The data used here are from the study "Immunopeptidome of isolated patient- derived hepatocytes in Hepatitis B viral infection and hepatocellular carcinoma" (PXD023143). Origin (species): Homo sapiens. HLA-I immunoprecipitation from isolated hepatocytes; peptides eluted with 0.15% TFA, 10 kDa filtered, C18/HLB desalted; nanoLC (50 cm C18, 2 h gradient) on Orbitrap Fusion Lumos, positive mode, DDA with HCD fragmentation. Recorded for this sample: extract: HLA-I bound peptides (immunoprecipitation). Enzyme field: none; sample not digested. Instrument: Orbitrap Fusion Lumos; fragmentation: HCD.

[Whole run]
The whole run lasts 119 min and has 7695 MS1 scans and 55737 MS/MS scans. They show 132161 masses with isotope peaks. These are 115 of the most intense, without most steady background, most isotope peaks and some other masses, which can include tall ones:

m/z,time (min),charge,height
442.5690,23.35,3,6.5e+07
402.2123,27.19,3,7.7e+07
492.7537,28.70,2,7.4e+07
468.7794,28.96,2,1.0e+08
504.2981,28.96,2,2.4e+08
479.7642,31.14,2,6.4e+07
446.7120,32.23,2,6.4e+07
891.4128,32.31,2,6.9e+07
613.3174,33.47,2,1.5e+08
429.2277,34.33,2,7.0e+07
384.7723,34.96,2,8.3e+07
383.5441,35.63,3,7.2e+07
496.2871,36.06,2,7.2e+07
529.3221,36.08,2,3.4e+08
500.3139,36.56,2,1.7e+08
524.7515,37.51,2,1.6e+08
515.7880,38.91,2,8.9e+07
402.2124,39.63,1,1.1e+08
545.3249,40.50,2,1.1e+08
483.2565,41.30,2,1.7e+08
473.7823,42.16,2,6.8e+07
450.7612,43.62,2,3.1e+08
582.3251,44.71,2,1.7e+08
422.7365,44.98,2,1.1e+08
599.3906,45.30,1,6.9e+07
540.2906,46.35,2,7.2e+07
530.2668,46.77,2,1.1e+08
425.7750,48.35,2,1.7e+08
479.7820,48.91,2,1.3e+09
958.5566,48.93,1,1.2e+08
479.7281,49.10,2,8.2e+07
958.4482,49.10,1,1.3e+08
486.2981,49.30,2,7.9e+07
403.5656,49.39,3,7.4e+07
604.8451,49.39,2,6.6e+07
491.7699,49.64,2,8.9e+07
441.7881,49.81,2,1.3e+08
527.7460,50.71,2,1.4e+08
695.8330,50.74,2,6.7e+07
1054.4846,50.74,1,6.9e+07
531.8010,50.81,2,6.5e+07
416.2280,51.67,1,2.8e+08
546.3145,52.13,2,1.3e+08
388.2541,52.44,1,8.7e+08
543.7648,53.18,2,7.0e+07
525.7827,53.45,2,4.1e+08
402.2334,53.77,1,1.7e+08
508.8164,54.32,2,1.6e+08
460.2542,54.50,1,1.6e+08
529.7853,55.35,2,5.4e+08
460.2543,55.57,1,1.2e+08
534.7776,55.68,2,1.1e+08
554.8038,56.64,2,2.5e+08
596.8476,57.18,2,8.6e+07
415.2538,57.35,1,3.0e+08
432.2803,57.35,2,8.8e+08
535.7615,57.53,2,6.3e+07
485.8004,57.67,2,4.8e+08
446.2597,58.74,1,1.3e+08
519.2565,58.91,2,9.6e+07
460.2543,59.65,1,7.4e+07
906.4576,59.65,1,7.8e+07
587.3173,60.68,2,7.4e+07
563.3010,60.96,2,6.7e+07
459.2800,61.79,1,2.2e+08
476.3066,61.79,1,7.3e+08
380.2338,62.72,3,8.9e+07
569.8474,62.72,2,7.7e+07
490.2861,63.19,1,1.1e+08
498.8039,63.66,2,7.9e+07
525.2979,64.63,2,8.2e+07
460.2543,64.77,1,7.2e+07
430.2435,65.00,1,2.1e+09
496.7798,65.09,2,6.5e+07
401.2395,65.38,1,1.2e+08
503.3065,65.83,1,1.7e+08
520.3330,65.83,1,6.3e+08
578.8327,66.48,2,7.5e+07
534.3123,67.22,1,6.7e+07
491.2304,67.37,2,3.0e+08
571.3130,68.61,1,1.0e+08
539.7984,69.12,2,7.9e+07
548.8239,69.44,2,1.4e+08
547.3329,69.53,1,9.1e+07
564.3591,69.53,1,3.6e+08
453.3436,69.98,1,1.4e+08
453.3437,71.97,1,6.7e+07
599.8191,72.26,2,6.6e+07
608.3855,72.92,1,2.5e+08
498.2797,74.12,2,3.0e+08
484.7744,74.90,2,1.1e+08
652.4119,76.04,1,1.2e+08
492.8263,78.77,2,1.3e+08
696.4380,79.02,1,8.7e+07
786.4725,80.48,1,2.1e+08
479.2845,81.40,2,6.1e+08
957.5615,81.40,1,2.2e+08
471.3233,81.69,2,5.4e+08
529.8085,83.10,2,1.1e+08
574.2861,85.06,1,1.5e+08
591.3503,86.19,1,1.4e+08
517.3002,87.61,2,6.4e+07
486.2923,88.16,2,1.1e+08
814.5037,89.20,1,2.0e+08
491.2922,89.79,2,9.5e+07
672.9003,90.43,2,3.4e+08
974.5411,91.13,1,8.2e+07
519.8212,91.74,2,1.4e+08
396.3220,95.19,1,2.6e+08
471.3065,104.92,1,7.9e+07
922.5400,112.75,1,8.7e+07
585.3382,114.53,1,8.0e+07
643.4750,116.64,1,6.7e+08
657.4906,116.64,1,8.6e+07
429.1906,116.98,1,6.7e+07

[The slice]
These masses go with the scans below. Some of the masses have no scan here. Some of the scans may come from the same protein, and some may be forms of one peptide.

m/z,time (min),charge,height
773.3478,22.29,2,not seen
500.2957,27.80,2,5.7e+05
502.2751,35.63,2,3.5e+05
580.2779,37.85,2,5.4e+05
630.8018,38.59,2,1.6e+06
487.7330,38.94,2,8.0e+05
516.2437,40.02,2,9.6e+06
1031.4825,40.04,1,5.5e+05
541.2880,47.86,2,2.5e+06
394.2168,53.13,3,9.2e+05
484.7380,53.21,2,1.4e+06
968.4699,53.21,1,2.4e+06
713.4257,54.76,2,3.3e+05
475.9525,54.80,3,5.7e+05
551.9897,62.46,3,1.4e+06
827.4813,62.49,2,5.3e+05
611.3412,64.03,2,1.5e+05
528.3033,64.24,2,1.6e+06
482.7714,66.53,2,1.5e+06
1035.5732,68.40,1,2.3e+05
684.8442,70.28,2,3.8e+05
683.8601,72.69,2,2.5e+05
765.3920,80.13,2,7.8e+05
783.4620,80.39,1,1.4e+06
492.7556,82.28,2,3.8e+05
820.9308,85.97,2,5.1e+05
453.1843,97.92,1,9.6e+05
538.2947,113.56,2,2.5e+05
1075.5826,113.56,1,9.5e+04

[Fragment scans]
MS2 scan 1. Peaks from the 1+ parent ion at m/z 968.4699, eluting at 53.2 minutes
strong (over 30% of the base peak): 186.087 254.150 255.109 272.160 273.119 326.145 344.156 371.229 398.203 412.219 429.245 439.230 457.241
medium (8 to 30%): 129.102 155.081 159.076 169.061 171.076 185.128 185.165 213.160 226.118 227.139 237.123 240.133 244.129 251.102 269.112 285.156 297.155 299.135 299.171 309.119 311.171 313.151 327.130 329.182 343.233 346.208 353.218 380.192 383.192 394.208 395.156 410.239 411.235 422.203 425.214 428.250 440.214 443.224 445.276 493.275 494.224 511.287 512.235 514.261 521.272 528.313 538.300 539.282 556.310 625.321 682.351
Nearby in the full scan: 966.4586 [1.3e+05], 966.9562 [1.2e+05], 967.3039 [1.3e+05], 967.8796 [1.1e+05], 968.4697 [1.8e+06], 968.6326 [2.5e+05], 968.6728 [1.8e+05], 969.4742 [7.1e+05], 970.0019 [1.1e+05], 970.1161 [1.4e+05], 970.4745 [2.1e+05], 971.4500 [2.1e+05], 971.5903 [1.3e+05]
Fragment annotation:
  269.112 y2 +SY
  512.235 y5 +VGS
  625.321 y6 +L
  186.087 b2 +GQ
  273.119 b3 +S
  344.156 b4 +A
  457.241 b5 +L
  556.310 b6 +V
  251.102 y2-H2O
  395.156 y4-H2O
  494.224 y5-H2O
  439.230 b5-H2O
  440.214 b5-NH3
  538.300 b6-H2O
  539.282 b6-NH3
  682.351 b8-H2O
  429.245 a5
  528.313 a6
  226.118 internal-VGS-H2O
  244.129 internal-VGS
  254.150 internal-SAL-H2O
  272.160 internal-SAL
  371.229 internal-SALV
Proposed peptide: GQSALVGSSY 99%
Protein: Glucose-6-phosphate exchanger SLC37A4 (SLC37A4, O43826)

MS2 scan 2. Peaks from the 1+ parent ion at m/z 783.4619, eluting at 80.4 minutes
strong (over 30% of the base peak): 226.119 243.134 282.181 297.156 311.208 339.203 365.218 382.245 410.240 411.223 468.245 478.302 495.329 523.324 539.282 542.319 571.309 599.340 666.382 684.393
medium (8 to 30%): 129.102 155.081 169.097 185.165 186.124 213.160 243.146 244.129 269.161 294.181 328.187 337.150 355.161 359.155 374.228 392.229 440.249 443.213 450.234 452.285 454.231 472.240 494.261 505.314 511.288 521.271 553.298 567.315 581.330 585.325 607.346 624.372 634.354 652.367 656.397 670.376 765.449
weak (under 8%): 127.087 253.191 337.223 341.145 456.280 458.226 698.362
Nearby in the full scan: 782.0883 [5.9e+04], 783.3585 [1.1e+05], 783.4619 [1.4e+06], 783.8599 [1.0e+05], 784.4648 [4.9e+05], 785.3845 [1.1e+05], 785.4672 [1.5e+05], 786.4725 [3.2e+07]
Fragment annotation:
  374.228 y3 +LEL
  542.319 y5 +PA
  599.340 y6 +G
  670.376 y7 +A
  339.203 b4
  410.240 b5 +A
  523.324 b6 +L
  652.367 b7 +E
  243.134 y2-H2O
  581.330 y6-H2O
  392.229 b5-H2O
  505.314 b6-H2O
  634.354 b7-H2O
  311.208 a4
  382.245 a5
  495.329 a6
  624.372 a7
  765.449 p-H2O
  226.119 internal-AGP
  282.181 internal-PAL
  297.156 internal-AGPA
  411.223 internal-PALE
Proposed peptide: LAGPALEL 95%; LAPQILE 5%
The evidence is split between these peptides.
Protein: BRISC and BRCA1-A complex member 1 (BABAM1, Q9NWV8)

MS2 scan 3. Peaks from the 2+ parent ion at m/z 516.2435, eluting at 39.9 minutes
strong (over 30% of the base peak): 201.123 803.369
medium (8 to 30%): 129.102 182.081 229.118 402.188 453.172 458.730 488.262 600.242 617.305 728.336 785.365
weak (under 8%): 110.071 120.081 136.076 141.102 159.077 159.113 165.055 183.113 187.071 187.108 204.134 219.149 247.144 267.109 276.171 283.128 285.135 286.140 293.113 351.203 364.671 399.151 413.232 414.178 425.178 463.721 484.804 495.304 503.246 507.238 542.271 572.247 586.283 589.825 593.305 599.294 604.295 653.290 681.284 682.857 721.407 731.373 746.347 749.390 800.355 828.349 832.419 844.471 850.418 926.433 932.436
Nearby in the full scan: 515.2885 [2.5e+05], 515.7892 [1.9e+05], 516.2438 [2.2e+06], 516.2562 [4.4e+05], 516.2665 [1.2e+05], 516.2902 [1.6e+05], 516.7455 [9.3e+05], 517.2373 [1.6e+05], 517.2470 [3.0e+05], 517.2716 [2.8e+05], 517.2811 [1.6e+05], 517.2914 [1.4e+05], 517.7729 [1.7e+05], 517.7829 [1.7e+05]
Fragment annotation:
  204.134 y2 +KG
  351.203 y3 +F
  488.262 y4 +H
  617.305 y5 +E
  746.347 y6 +E
  803.369 y7 +G
  402.188 y7(2+)
  458.730 y8(2+) +L
  229.118 b2 +DL
  286.140 b3 +G
  681.284 b6 +EEH
  828.349 b7 +F
  187.108 y2-NH3
  599.294 y5-H2O
  728.336 y6-H2O
  364.671 y6-H2O(2+)
  785.365 y7-H2O
  201.123 a2
  653.290 a6
  800.355 a7
  507.238 p-H2O(2+)
  159.077 internal-GE-CO
  187.071 internal-GE
  267.109 internal-EH
  276.171 internal-FK
  285.135 internal-HF
  413.232 internal-HFK
  414.178 internal-EHF
  453.172 internal-GEEH
  542.271 internal-EHFK
  110.071 Imm-H
  120.081 Imm-F
Proposed peptide: DLGEEHFKG 99%
Protein: Albumin (ALB, P02769, Bos taurus), a common contaminant

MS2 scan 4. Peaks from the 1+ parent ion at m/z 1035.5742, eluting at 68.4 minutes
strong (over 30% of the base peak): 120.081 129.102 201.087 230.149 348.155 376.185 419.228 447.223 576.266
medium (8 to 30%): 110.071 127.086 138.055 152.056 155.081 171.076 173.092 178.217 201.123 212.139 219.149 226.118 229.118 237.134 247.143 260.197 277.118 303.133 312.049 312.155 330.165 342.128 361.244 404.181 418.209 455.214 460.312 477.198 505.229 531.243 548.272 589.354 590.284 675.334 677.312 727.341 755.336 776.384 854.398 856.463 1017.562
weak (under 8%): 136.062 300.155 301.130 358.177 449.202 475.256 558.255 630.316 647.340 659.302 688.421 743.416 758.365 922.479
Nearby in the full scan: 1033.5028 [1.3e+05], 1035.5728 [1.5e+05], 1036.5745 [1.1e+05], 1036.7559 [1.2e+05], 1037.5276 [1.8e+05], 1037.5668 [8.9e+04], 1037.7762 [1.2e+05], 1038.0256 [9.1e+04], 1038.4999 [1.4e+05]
Fragment annotation:
  260.197 y2 +KL
  361.244 y3 +T
  460.312 y4 +V
  589.354 y5 +E
  688.421 y6 +V
  201.087 b2 +AE
  348.155 b3 +F
  447.223 b4 +V
  576.266 b5 +E
  675.334 b6 +V
  776.384 b7 +T
  558.255 b5-H2O
  758.365 b7-H2O
  173.092 a2
  419.228 a4
  548.272 a5
  647.340 a6
  1017.562 p-H2O
  201.123 internal-VT
  212.139 internal-TK-H2O
  219.149 internal-FV-CO
  229.118 internal-VE
  230.149 internal-TK
  247.143 internal-FV
  277.118 internal-EF
  312.155 internal-EVT-H2O
  330.165 internal-EVT
  358.177 internal-EFV-H2O
  376.185 internal-EFV
  475.256 internal-FVEV
  505.229 internal-EFVE
  120.081 Imm-F
Proposed peptide: AEFVEVTKL 99%
Protein: Albumin (ALB, P02769, Bos taurus), a common contaminant

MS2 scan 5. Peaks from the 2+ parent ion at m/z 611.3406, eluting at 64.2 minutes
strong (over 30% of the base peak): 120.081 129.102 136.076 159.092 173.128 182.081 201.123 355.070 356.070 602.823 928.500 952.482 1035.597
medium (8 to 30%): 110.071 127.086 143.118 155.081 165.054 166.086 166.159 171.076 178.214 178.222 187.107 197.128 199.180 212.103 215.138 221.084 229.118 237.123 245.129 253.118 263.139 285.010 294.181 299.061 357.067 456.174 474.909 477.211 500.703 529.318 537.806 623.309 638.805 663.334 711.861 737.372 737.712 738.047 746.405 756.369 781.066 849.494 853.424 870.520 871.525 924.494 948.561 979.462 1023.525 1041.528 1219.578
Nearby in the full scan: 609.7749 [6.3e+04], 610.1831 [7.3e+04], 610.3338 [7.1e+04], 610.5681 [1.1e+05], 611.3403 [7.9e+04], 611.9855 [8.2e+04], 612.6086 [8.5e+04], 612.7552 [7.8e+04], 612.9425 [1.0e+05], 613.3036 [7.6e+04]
Fragment annotation:
  166.086 y1 +F
  294.181 y2 +K
  849.494 y7
  948.561 y8 +V
  1035.597 y9 +S
  928.500 b8
  602.823 p-NH3(2+)
  120.081 Imm-F
  159.092 Imm-W
Proposed peptide: WSVARLSQKF 80%
Protein: Albumin (ALB, P02769, Bos taurus), a common contaminant, if the peptide is right

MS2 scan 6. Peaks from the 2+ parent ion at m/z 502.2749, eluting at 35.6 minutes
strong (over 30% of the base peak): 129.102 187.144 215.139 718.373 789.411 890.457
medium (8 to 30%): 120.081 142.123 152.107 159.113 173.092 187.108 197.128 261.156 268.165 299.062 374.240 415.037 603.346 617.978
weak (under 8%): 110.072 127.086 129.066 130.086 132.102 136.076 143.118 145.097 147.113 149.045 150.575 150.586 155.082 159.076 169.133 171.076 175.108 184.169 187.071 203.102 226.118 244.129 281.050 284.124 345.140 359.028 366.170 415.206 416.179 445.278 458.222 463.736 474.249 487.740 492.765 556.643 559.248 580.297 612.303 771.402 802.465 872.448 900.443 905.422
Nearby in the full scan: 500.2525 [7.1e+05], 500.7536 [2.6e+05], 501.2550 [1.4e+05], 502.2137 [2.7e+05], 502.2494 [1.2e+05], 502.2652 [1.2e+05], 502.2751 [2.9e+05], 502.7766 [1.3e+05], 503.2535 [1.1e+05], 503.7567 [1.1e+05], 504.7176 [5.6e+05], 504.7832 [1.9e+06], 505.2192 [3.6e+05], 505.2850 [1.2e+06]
Fragment annotation:
  147.113 y1 +K
  261.156 y2 +N
  374.240 y3 +I
  445.278 y4 +A
  603.346 y6 +GT
  718.373 y7 +D
  789.411 y8 +A
  890.457 y9 +T
  215.139 b2 +LT
  458.222 b5 +ADG
  129.102 y1-H2O
  130.086 y1-NH3
  244.129 y2-NH3
  771.402 y8-H2O
  872.448 y9-H2O
  197.128 b2-H2O
  268.165 b3-H2O
  612.303 b7-H2O
  187.144 a2
  145.097 internal-TA-CO
  155.082 internal-TA-H2O
  159.076 internal-GT
  173.092 internal-TA
  187.071 internal-AD
  345.140 internal-TADG
Proposed peptide: LTADGTAINK 99%
Protein: Cytochrome P450 1A2 (CYP1A2, P05177)

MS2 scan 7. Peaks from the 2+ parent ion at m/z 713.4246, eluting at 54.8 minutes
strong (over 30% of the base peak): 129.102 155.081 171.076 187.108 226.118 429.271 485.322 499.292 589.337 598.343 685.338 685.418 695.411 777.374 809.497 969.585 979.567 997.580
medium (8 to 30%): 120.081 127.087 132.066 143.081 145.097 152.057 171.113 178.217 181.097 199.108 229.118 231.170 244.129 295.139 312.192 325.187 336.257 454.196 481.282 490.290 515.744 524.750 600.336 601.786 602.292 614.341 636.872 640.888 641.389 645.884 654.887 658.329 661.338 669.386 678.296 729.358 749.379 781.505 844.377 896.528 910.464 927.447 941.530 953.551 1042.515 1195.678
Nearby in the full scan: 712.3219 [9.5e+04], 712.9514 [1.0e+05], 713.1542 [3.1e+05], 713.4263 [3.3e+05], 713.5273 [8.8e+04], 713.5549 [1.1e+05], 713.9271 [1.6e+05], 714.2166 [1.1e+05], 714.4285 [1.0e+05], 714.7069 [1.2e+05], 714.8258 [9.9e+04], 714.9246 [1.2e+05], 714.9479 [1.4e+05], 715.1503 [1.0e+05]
Fragment annotation:
  231.170 y2 +LV
  429.271 y4 +PT
  941.530 y9
  485.322 b4
  809.497 b7 +PQV
  896.528 b8 +S
  997.580 b9 +T
  499.292 b9(2+)
  1195.678 b11 +PT
  598.343 b11(2+)
  654.887 b12(2+) +L
  979.567 b9-H2O
  490.290 b9-H2O(2+)
  589.337 b11-H2O(2+)
  645.884 b12-H2O(2+)
  781.505 a7
  969.585 a9
  312.192 internal-PTL
  325.187 internal-VPQ
Proposed peptide: TRKVPQVSTPTLV 99%
Protein: Albumin (ALB, P02769, Bos taurus), a common contaminant

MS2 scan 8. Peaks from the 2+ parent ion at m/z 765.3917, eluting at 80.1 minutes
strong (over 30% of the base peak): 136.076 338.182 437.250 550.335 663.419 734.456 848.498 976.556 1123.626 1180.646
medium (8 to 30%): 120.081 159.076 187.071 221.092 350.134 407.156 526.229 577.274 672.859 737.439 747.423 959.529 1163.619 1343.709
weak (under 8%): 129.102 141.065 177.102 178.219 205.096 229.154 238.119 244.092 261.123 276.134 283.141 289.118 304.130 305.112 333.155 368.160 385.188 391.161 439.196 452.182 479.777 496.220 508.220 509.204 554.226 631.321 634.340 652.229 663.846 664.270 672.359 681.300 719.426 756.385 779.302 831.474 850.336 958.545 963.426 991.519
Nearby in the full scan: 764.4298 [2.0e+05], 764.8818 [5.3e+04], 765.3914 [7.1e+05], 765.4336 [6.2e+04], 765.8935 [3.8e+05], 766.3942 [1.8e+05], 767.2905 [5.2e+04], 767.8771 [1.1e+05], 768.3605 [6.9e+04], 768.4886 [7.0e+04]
Fragment annotation:
  338.182 y2 +RY
  437.250 y3 +V
  550.335 y4 +I
  663.419 y5 +L
  734.456 y6 +A
  848.498 y7 +N
  976.556 y8 +Q
  1123.626 y9 +F
  1180.646 y10 +G
  1343.709 y11 +Y
  672.359 y11(2+)
  187.071 b2 +GE
  350.134 b3 +Y
  407.156 b4 +G
  554.226 b5 +F
  831.474 y7-NH3
  959.529 y8-NH3
  1163.619 y10-NH3
  663.846 y11-NH3(2+)
  664.270 b6-H2O
  779.302 b7-NH3
  850.336 b8-NH3
  963.426 b9-NH3
  159.076 a2
  526.229 a5
  756.385 p-H2O(2+)
  177.102 internal-GF-CO
  205.096 internal-GF
  221.092 internal-YG
  276.134 internal-FQ
  333.155 internal-GFQ
  368.160 internal-YGF
  496.220 internal-YGFQ
  120.081 Imm-F
  136.076 Imm-Y
  672.859 y11(2+)+i
Proposed peptide: GEYGFQNALIVRY 99%
Protein: Albumin (ALB, P02769, Bos taurus), a common contaminant

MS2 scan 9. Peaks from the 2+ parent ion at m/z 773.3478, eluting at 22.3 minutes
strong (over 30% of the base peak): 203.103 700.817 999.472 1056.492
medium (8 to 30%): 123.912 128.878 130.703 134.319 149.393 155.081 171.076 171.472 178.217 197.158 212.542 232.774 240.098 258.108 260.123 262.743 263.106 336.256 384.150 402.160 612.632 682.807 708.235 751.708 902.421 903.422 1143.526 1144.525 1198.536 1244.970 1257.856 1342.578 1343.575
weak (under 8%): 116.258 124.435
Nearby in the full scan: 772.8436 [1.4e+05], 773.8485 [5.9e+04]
Fragment annotation: no assignments
Proposed peptide: unassigned

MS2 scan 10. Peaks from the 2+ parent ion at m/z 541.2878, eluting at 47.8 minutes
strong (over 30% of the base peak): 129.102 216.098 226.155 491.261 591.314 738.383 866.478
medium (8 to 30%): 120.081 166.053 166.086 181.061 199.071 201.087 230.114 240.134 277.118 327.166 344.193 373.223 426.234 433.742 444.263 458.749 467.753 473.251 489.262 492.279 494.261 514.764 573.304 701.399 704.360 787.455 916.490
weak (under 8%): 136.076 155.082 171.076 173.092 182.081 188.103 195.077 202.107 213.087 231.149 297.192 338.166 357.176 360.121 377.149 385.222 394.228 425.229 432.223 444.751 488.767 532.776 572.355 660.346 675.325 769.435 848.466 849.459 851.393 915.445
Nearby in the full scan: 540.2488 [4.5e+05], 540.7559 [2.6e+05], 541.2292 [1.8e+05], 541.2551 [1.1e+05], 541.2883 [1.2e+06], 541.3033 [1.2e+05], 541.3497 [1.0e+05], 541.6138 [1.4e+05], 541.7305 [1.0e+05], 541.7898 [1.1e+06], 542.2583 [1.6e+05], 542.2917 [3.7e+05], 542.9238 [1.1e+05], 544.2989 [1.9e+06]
Fragment annotation:
  166.086 y1 +F
  494.261 y4 +KAE
  591.314 y5 +P
  738.383 y6 +F
  866.478 y7 +K
  433.742 y7(2+)
  216.098 b2 +SQ
  344.193 b3 +K
  491.261 b4 +F
  394.228 b7(2+) +PKA
  916.490 b8 +E
  458.749 b8(2+)
  277.118 y2-H2O
  573.304 y5-H2O
  848.466 y7-H2O
  849.459 y7-NH3
  425.229 y7-NH3(2+)
  488.767 y8-H2O(2+)
  489.262 y8-NH3(2+)
  199.071 b2-NH3
  327.166 b3-NH3
  473.251 b4-H2O
  769.435 b7-H2O
  385.222 b7-H2O(2+)
  188.103 a2
  532.776 p-NH3(2+)
  173.092 internal-AE-CO
  201.087 internal-AE
  226.155 internal-PK
  297.192 internal-PKA
  373.223 internal-KFP
  426.234 internal-PKAE
  444.263 internal-FPKA
  120.081 Imm-F
Proposed peptide: SQKFPKAEF 99%
Protein: Albumin (ALB, P02769, Bos taurus), a common contaminant
Likely co-fragmented peptide: TQM(ox)PDPKTF, 2+, precursor 540.76. Ions: b2 230.114, b3 377.149, y4 492.279, y6 704.360, y7 851.393

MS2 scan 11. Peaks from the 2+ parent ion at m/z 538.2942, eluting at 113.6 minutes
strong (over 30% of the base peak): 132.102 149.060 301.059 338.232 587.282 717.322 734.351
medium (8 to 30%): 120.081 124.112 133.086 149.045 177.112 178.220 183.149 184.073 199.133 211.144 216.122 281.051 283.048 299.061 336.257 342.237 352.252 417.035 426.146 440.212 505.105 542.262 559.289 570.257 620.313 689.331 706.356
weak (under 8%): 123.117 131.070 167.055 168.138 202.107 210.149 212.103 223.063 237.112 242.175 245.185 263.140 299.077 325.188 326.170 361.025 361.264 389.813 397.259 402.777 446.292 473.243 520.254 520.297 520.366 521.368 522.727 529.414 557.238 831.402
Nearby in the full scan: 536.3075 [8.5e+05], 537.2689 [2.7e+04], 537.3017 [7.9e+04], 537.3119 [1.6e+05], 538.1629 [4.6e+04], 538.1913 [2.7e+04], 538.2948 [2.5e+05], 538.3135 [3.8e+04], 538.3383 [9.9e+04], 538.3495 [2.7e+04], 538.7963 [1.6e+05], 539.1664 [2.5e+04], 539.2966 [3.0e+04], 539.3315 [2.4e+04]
Fragment annotation:
  132.102 y1 +L
  245.185 y2 +I
  342.237 y3 +P
  212.103 b2 +NP
  325.188 b3 +L
  440.212 b4 +D
  587.282 b5 +F
  734.351 b6 +F
  831.402 b7 +P
  570.257 b5-NH3
  717.322 b6-NH3
  559.289 a5
  706.356 a6
  326.170 internal-PLD
  473.243 internal-PLDF
  120.081 Imm-F
Proposed peptide: NPLDFFPIL 99%
Protein: Cytochrome P450 1A2 (CYP1A2, P05177)

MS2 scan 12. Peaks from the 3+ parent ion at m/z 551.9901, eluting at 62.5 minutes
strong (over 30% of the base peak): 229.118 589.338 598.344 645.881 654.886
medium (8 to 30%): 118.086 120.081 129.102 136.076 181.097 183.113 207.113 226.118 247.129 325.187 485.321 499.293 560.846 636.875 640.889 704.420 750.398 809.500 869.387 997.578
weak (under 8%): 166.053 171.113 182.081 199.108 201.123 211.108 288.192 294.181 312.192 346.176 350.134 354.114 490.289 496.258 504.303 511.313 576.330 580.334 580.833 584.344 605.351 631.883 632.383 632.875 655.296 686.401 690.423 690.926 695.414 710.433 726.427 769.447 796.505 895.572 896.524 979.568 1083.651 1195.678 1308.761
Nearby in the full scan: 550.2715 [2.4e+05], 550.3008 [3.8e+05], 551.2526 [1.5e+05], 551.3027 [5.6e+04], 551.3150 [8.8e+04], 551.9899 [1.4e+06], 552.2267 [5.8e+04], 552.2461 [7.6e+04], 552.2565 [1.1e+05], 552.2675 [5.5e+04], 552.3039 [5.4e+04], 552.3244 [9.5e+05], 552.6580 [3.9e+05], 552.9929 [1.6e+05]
Relative to scan 7, the neutral mass is about 228.11 Da heavier. The peaks in common include that scan's b4, b7, b8, b9, b9(2+), b11, b11(2+) and b12(2+).
Fragment annotation:
  118.086 y1 +V
  247.129 y2 +E
  485.321 b4
  710.433 b6 +PQ
  809.500 b7 +V
  896.524 b8 +S
  997.578 b9 +T
  499.293 b9(2+)
  1195.678 b11 +PT
  598.344 b11(2+)
  1308.761 b12 +L
  654.886 b12(2+)
  704.420 b13(2+) +V
  229.118 y2-H2O
  979.568 b9-H2O
  490.289 b9-H2O(2+)
  589.338 b11-H2O(2+)
  645.881 b12-H2O(2+)
  695.414 b13-H2O(2+)
  171.113 internal-TP-CO
  181.097 internal-TP-H2O
  199.108 internal-TP
  226.118 internal-PQ
  294.181 internal-PTL-H2O
  312.192 internal-PTL
  325.187 internal-VPQ
Proposed peptide: TRKVPQVSTPTLVEV 99%
Protein: Albumin (ALB, P02769, Bos taurus), a common contaminant

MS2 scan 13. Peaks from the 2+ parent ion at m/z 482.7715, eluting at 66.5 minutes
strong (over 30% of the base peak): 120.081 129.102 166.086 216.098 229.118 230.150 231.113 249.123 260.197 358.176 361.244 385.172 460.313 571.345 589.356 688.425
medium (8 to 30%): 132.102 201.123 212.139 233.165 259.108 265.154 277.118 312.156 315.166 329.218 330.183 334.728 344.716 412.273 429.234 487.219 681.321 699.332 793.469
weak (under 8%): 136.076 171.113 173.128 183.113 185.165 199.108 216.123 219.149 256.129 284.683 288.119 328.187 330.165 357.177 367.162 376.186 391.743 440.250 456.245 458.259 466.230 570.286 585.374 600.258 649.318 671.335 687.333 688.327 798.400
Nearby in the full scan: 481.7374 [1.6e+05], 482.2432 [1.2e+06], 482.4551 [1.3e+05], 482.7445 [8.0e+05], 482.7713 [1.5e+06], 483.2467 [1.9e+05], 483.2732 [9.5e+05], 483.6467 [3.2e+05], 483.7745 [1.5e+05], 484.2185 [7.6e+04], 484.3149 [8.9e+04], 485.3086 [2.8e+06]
Against scan 4, this peptide measures about 71.04 Da lighter. The peaks in common include that scan's y2, y3, y4, y5 and y6. Shifted by that mass: that scan's b3 to 277.118 (b2 here), b4 to 376.186 (b3 here).
Fragment annotation:
  132.102 y1 +L
  260.197 y2 +K
  361.244 y3 +T
  460.313 y4 +V
  589.356 y5 +E
  688.425 y6 +V
  344.716 y6(2+)
  277.118 b2 +EF
  376.186 b3 +V
  571.345 y5-H2O
  259.108 b2-H2O
  358.176 b3-H2O
  487.219 b4-H2O
  687.333 b6-H2O
  249.123 a2
  173.128 internal-VT-CO
  183.113 internal-VT-H2O
  201.123 internal-VT
  212.139 internal-TK-H2O
  229.118 internal-VE
  230.150 internal-TK
  312.156 internal-EVT-H2O
  328.187 internal-VEV
  329.218 internal-VTK
  330.165 internal-EVT
  429.234 internal-VEVT
  458.259 internal-EVTK
  120.081 Imm-F
Proposed peptide: EFVEVTKL 99%
Protein: Albumin (ALB, P02769, Bos taurus), a common contaminant

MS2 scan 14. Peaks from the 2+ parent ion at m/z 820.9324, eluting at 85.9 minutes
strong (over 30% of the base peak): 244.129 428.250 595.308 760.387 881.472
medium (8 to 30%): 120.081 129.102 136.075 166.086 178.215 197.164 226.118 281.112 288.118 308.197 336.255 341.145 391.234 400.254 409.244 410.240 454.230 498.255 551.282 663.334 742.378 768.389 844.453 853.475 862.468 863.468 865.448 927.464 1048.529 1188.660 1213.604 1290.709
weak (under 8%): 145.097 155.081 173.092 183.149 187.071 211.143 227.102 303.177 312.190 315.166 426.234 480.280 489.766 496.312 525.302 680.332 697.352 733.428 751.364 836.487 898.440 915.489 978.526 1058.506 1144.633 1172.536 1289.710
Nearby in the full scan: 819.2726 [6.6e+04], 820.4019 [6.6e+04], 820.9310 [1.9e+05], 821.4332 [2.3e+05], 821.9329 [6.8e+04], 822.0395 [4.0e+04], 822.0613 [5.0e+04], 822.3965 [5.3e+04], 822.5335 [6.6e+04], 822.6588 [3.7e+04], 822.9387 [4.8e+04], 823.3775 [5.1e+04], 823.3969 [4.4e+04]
Fragment annotation:
  166.086 y1 +F
  281.112 y2 +D
  663.334 y6
  760.387 y7 +P
  1213.604 y11
  244.129 b2 +KD
  315.166 b3 +A
  428.250 b4 +I
  525.302 b5 +P
  768.389 b7 +EN
  881.472 b8 +L
  978.526 b9 +P
  489.766 b9(2+)
  1188.660 b11 +PL
  1289.710 b12 +T
  742.378 y7-H2O
  226.118 b2-H2O
  227.102 b2-NH3
  410.240 b4-H2O
  751.364 b7-NH3
  863.468 b8-H2O
  400.254 a4
  853.475 a8
  145.097 internal-TA-CO
  155.081 internal-TA-H2O
  173.092 internal-TA
  183.149 internal-IP-CO
  187.071 internal-DA
  211.143 internal-IP
  288.118 internal-TAD
  308.197 internal-LPP
  312.190 internal-PLT
  341.145 internal-PEN
  409.244 internal-PPLT
  454.230 internal-IPEN
  480.280 internal-PPLTA
  498.255 internal-PLTAD
  551.282 internal-PENLP
  595.308 internal-PPLTAD
  120.081 Imm-F
  1290.709 b12+i
Proposed peptide: KDAIPENLPPLTADF 99%
Protein: Albumin (ALB, P02769, Bos taurus), a common contaminant

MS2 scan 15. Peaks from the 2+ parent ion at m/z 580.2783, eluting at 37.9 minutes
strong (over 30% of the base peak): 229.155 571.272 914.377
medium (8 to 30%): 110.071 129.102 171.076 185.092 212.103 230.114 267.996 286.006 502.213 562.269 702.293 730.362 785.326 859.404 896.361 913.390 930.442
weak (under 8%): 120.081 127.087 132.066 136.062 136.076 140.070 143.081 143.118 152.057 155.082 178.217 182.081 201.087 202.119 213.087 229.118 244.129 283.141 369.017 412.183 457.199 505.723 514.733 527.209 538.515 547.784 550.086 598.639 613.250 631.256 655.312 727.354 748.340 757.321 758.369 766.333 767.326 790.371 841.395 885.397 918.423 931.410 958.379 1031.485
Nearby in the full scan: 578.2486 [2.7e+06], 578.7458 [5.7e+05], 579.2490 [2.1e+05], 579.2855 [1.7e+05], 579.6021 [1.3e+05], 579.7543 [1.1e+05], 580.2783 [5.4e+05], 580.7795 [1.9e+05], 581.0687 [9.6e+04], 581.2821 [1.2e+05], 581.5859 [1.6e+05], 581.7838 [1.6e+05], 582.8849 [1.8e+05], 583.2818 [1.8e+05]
Fragment annotation:
  229.155 y2 +PL
  730.362 y6
  859.404 y7 +E
  930.442 y8 +A
  1031.485 y9 +T
  230.114 b2 +QT
  514.733 b9(2+)
  841.395 y7-H2O
  212.103 b2-H2O
  213.087 b2-NH3
  283.141 b3-H2O
  412.183 b4-H2O
  527.209 b5-H2O
  785.326 b7-NH3
  913.390 b8-H2O
  914.377 b8-NH3
  457.199 b8-H2O(2+)
  505.723 b9-H2O(2+)
  202.119 a2
  571.272 p-H2O(2+)
  201.087 internal-AE
  244.129 internal-DK
  502.213 internal-EDKE
Proposed peptide: QTAEDKEEPL 99%
Protein: Heat shock protein 75 kDa, mitochondrial (TRAP1, Q12931)

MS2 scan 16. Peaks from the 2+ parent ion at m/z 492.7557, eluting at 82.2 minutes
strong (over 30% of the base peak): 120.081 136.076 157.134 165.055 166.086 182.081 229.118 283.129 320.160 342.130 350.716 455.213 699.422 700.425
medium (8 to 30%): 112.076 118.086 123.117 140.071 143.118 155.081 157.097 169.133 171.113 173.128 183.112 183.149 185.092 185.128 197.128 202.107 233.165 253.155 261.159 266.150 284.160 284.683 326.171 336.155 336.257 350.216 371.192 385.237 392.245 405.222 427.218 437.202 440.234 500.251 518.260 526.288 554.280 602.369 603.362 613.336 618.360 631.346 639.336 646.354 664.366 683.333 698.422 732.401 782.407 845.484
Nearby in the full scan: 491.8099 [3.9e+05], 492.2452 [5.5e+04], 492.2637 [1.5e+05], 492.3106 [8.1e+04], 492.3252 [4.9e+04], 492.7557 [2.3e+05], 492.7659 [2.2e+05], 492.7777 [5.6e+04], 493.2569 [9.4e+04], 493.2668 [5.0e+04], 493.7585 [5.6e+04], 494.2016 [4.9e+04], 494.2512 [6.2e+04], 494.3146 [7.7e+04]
Fragment annotation:
  182.081 y1 +Y
  283.129 y2 +T
  185.092 b2 +SP
  284.160 b3 +V
  371.192 b4 +S
  518.260 b5 +F
  631.346 b6 +I
  336.155 y3-H2O
  683.333 y6-H2O
  782.407 y7-H2O
  266.150 b3-H2O
  500.251 b5-H2O
  613.336 b6-H2O
  157.097 a2
  120.081 Imm-F
  136.076 Imm-Y
Proposed peptide: SPVSFIATY 99%
Protein: Interleukin-27 subunit beta (EBI3, Q14213)

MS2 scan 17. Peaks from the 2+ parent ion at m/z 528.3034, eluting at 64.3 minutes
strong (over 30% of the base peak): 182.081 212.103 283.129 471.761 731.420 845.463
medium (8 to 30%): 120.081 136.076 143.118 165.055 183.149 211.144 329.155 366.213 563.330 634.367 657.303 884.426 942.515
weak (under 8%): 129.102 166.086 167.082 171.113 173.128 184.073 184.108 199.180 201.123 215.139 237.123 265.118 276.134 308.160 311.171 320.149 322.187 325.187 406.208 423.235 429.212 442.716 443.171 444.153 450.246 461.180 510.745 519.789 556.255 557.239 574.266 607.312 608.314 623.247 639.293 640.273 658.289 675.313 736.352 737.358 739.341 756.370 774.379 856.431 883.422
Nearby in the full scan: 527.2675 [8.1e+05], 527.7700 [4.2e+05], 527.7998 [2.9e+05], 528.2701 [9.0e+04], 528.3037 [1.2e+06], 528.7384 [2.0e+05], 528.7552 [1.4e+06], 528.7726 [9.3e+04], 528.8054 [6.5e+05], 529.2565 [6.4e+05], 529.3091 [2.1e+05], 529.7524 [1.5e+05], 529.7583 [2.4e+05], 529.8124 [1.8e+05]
Fragment annotation:
  166.086 y1 +F
  322.187 y2 +R
  450.246 y3 +Q
  563.330 y4 +L
  634.367 y5 +A
  731.420 y6 +P
  366.213 y6(2+)
  845.463 y7 +N
  423.235 y7(2+)
  942.515 y8 +P
  471.761 y8(2+)
  211.144 b2 +LP
  325.187 b3 +N
  308.160 b3-NH3
  183.149 a2
  519.789 p-NH3(2+)
  184.108 internal-PN-CO
  212.103 internal-PN
  120.081 Imm-F
Proposed peptide: LPNPALQRF 99%
Protein: Cytochrome P450 1A2 (CYP1A2, P05177)

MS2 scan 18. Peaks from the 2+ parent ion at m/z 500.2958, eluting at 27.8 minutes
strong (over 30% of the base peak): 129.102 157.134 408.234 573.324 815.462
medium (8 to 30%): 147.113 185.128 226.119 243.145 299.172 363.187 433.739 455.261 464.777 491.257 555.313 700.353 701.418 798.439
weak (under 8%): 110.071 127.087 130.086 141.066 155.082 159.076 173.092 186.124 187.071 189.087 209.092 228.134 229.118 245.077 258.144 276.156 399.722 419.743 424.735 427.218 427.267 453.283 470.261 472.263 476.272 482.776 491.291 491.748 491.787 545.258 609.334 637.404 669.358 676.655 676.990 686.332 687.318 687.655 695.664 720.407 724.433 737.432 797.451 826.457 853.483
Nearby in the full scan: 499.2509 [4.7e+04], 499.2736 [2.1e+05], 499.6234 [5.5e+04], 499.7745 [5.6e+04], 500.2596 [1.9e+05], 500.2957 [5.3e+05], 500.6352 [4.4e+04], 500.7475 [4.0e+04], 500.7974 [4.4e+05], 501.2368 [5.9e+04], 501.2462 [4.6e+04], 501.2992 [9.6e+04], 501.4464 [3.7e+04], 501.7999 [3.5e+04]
Fragment annotation:
  147.113 y1 +K
  276.156 y2 +E
  363.187 y3 +S
  476.272 y4 +L
  573.324 y5 +P
  701.418 y6 +K
  815.462 y7 +N
  408.234 y7(2+)
  464.777 y8(2+) +I
  185.128 b2 +AI
  299.172 b3 +N
  427.267 b4 +K
  637.404 b6 +PL
  724.433 b7 +S
  853.483 b8 +E
  129.102 y1-H2O
  130.086 y1-NH3
  258.144 y2-H2O
  555.313 y5-H2O
  797.451 y7-H2O
  798.439 y7-NH3
  399.722 y7-NH3(2+)
  157.134 a2
  491.291 p-H2O(2+)
  491.787 p-NH3(2+)
  228.134 internal-IN
  243.145 internal-NK
  427.218 internal-PLSE
  453.283 internal-INKP
Proposed peptide: AINKPLSEK 99%
Protein: Cytochrome P450 1A2 (CYP1A2, P05177)

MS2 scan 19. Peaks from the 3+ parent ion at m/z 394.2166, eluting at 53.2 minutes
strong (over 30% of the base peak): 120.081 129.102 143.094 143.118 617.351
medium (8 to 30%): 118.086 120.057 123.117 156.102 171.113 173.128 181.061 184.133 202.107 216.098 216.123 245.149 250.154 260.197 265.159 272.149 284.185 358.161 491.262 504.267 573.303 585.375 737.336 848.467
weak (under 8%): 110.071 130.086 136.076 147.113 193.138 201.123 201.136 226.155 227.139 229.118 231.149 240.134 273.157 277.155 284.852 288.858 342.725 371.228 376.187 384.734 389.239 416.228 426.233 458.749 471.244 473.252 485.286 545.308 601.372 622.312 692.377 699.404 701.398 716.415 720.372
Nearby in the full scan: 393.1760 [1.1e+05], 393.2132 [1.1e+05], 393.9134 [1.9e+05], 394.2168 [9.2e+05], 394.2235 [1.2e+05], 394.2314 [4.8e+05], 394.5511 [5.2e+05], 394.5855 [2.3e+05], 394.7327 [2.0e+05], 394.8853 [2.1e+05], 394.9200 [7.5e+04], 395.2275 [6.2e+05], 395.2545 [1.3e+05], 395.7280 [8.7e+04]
Relative to scan 10, this peptide measures about 99.07 Da heavier. Recurring here: that scan's b2, b4 and b8(2+).
Fragment annotation:
  118.086 y1 +V
  216.098 b2 +SQ
  491.262 b4 +KF
  716.415 b6 +PK
  458.749 b8(2+) +AE
  376.187 y3-H2O
  473.252 b4-H2O
  120.081 Imm-F
Proposed peptide: SQKFPKAEFV 98%
Protein: Albumin (ALB, P02769, Bos taurus), a common contaminant

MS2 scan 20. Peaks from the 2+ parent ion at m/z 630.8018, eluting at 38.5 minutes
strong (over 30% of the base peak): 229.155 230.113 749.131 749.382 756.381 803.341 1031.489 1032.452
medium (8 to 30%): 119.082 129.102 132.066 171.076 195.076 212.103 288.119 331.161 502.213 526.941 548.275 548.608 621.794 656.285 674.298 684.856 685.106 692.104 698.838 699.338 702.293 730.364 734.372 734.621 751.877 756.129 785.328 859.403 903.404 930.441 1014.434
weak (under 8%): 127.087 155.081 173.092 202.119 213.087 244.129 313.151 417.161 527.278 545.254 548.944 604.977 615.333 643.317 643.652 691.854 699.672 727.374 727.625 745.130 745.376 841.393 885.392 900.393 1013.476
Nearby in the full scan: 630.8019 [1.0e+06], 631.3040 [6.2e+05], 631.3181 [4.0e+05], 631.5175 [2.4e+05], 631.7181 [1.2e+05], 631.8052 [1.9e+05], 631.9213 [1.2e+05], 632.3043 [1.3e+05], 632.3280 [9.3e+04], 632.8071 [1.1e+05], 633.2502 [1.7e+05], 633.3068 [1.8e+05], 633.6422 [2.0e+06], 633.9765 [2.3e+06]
Against scan 15, the neutral mass is about 101.05 Da heavier. Recurring here: scan 15's y2, y6, y7, y8 and y9. Moved by the same mass: that scan's b2 to 331.161 (b3 here).
Fragment annotation:
  229.155 y2 +PL
  615.333 y5 +KEE
  730.364 y6 +D
  859.403 y7 +E
  930.441 y8 +A
  1031.489 y9 +T
  230.113 b2 +TQ
  331.161 b3 +T
  903.404 b8
  1032.452 b9 +E
  841.393 y7-H2O
  1013.476 y9-H2O
  212.103 b2-H2O
  213.087 b2-NH3
  313.151 b3-H2O
  885.392 b8-H2O
  1014.434 b9-H2O
  202.119 a2
  621.794 p-H2O(2+)
  155.081 internal-TA-H2O
  173.092 internal-TA
  244.129 internal-DK
  417.161 internal-TAED
  502.213 internal-EDKE
Proposed peptide: TQTAEDKEEPL 99%
Protein: Heat shock protein 75 kDa, mitochondrial (TRAP1, Q12931)

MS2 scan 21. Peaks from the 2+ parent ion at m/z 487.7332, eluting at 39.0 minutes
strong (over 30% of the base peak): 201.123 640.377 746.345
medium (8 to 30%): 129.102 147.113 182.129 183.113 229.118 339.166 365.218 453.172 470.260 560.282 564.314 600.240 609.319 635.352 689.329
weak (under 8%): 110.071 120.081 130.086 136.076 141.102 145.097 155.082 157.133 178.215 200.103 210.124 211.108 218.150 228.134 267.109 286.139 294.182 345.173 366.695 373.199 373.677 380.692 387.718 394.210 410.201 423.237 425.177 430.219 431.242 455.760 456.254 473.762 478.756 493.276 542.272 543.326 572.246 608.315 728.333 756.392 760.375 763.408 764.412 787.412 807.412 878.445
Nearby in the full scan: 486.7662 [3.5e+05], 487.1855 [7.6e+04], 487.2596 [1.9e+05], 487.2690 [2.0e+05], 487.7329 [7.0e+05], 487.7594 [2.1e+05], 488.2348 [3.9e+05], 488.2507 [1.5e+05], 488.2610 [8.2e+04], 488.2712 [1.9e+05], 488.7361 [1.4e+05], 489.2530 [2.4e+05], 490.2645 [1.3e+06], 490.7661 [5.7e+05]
Compared with scan 3, this peptide measures about 57.02 Da lighter. Shared peaks include that scan's b2 and b3. Moved by the same mass: that scan's y2 to 147.113 (y1 here), y3 to 294.182 (y2 here), y4 to 431.242 (y3 here), y5 to 560.282 (y4 here), y6 to 689.329 (y5 here).
Fragment annotation:
  147.113 y1 +K
  294.182 y2 +F
  431.242 y3 +H
  560.282 y4 +E
  689.329 y5 +E
  746.345 y6 +G
  373.677 y6(2+)
  430.219 y7(2+) +L
  229.118 b2 +DL
  286.139 b3 +G
  129.102 y1-H2O
  130.086 y1-NH3
  542.272 y4-H2O
  728.333 y6-H2O
  211.108 b2-H2O
  201.123 a2
  267.109 internal-EH
  453.172 internal-GEEH
  110.071 Imm-H
  120.081 Imm-F
Proposed peptide: DLGEEHFK 99%
Protein: Albumin (ALB, P02769, Bos taurus), a common contaminant

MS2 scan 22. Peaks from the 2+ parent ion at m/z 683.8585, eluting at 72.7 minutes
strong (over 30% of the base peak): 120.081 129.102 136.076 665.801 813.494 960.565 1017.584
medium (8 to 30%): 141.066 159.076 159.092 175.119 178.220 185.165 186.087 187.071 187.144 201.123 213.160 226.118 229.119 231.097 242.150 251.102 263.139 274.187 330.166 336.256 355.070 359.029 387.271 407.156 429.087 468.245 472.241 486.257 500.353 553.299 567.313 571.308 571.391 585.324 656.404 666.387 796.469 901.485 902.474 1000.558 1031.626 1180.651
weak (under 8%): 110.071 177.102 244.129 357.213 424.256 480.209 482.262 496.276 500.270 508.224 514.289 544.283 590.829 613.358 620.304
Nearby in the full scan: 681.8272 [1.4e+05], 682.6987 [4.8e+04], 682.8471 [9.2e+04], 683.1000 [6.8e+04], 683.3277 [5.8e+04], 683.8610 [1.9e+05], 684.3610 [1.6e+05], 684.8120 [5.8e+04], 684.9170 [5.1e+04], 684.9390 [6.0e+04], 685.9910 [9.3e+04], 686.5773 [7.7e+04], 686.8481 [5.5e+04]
Against scan 8, the neutral mass is about 163.07 Da lighter. Shared peaks include that scan's b2 and b4. Shifted by that mass: that scan's y2 to 175.119 (y1 here), y3 to 274.187 (y2 here), y4 to 387.271 (y3 here), y5 to 500.353 (y4 here), y6 to 571.391 (y5 here).
Fragment annotation:
  175.119 y1 +R
  274.187 y2 +V
  387.271 y3 +I
  500.353 y4 +L
  571.391 y5 +A
  813.494 y7 +QN
  960.565 y8 +F
  1017.584 y9 +G
  1180.651 y10 +Y
  590.829 y10(2+)
  187.071 b2 +GE
  407.156 b4 +YG
  796.469 y7-NH3
  1000.558 y9-NH3
  159.076 a2
  185.165 internal-IV-CO
  186.087 internal-NA
  213.160 internal-IV
  120.081 Imm-F
  136.076 Imm-Y
Proposed peptide: GEYGFQNALIVR 99%
Protein: Albumin (ALB, P02769, Bos taurus), a common contaminant

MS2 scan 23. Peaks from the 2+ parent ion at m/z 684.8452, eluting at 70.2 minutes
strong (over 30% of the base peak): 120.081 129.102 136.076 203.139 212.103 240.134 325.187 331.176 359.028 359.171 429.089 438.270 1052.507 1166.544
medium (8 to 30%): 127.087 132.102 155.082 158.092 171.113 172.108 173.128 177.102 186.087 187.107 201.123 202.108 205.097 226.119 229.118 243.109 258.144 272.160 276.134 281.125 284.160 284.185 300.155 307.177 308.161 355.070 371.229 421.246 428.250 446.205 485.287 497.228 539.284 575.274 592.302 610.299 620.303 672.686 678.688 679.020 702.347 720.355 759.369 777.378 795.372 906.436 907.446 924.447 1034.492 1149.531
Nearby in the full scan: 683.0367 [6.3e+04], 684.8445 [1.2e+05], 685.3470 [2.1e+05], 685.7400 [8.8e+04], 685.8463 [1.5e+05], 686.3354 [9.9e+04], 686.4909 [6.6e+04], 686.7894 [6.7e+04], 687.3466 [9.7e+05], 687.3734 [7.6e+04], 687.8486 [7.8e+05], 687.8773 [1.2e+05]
Fragment annotation:
  132.102 y1 +L
  203.139 y2 +A
  258.144 b2 +EK
  371.229 b3 +L
  428.250 b4 +G
  720.355 b6 +EY
  777.378 b7 +G
  924.447 b8 +F
  1052.507 b9 +Q
  1166.544 b10 +N
  300.155 y3-NH3
  795.372 y7-NH3
  240.134 b2-H2O
  539.284 b5-H2O
  702.347 b6-H2O
  759.369 b7-H2O
  906.436 b8-H2O
  1034.492 b9-H2O
  120.081 Imm-F
  136.076 Imm-Y
  907.446 b8-H2O+i
Proposed peptide: EKLGEYGFQNAL 99%
Protein: Albumin (ALB, P02769, Bos taurus), a common contaminant

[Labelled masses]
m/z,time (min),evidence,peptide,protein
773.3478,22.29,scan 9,unknown,-
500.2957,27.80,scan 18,AINKPLSEK,CYP1A2
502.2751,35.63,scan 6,LTADGTAINK,CYP1A2
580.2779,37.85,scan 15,QTAEDKEEPL,TRAP1
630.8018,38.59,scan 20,TQTAEDKEEPL,TRAP1
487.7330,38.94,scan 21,DLGEEHFK,"ALB of Bos taurus, a contaminant"
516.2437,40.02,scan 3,DLGEEHFKG,"ALB of Bos taurus, a contaminant"
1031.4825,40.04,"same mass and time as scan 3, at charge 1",DLGEEHFKG,"ALB of Bos taurus, a contaminant"
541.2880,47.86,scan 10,SQKFPKAEF,"ALB of Bos taurus, a contaminant"
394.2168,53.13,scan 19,SQKFPKAEFV,"ALB of Bos taurus, a contaminant"
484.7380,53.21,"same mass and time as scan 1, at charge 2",GQSALVGSSY,SLC37A4
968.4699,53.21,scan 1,GQSALVGSSY,SLC37A4
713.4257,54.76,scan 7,TRKVPQVSTPTLV,"ALB of Bos taurus, a contaminant"
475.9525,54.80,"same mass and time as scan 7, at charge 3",TRKVPQVSTPTLV,"ALB of Bos taurus, a contaminant"
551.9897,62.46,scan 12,TRKVPQVSTPTLVEV,"ALB of Bos taurus, a contaminant"
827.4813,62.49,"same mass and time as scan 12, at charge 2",TRKVPQVSTPTLVEV,"ALB of Bos taurus, a contaminant"
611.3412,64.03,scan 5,WSVARLSQKF (uncertain),"ALB of Bos taurus, a contaminant, if the peptide is right"
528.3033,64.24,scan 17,LPNPALQRF,CYP1A2
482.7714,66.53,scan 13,EFVEVTKL,"ALB of Bos taurus, a contaminant"
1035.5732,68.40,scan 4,AEFVEVTKL,"ALB of Bos taurus, a contaminant"
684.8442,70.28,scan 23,EKLGEYGFQNAL,"ALB of Bos taurus, a contaminant"
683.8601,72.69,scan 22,GEYGFQNALIVR,"ALB of Bos taurus, a contaminant"
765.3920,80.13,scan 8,GEYGFQNALIVRY,"ALB of Bos taurus, a contaminant"
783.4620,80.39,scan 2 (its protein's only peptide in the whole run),LAGPALEL,BABAM1 (rests on one peptide)
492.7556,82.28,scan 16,SPVSFIATY,EBI3
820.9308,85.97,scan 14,KDAIPENLPPLTADF,"ALB of Bos taurus, a contaminant"
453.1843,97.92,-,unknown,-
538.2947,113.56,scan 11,NPLDFFPIL,CYP1A2
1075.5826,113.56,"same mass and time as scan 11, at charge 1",NPLDFFPIL,CYP1A2

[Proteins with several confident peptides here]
- Scans 3, 4, 7, 8, 10, 12, 13, 14, 19, 21, 22 and 23: 12 peptides of Albumin (ALB, P02769, Bos taurus), a common contaminant. These scans cover residues 37-45, 243-257, 318-332 and 419-449 of its 607 residues. Scan 5 may belong here too.
- Scans 6, 11, 17 and 18: 4 peptides of Cytochrome P450 1A2 (CYP1A2, P05177). These scans cover residues 234-242, 245-253 and 433-447 of its 516 residues.
- Scans 15 and 20: 2 peptides of Heat shock protein 75 kDa, mitochondrial (TRAP1, Q12931). These scans cover residues 61-71 of its 704 residues.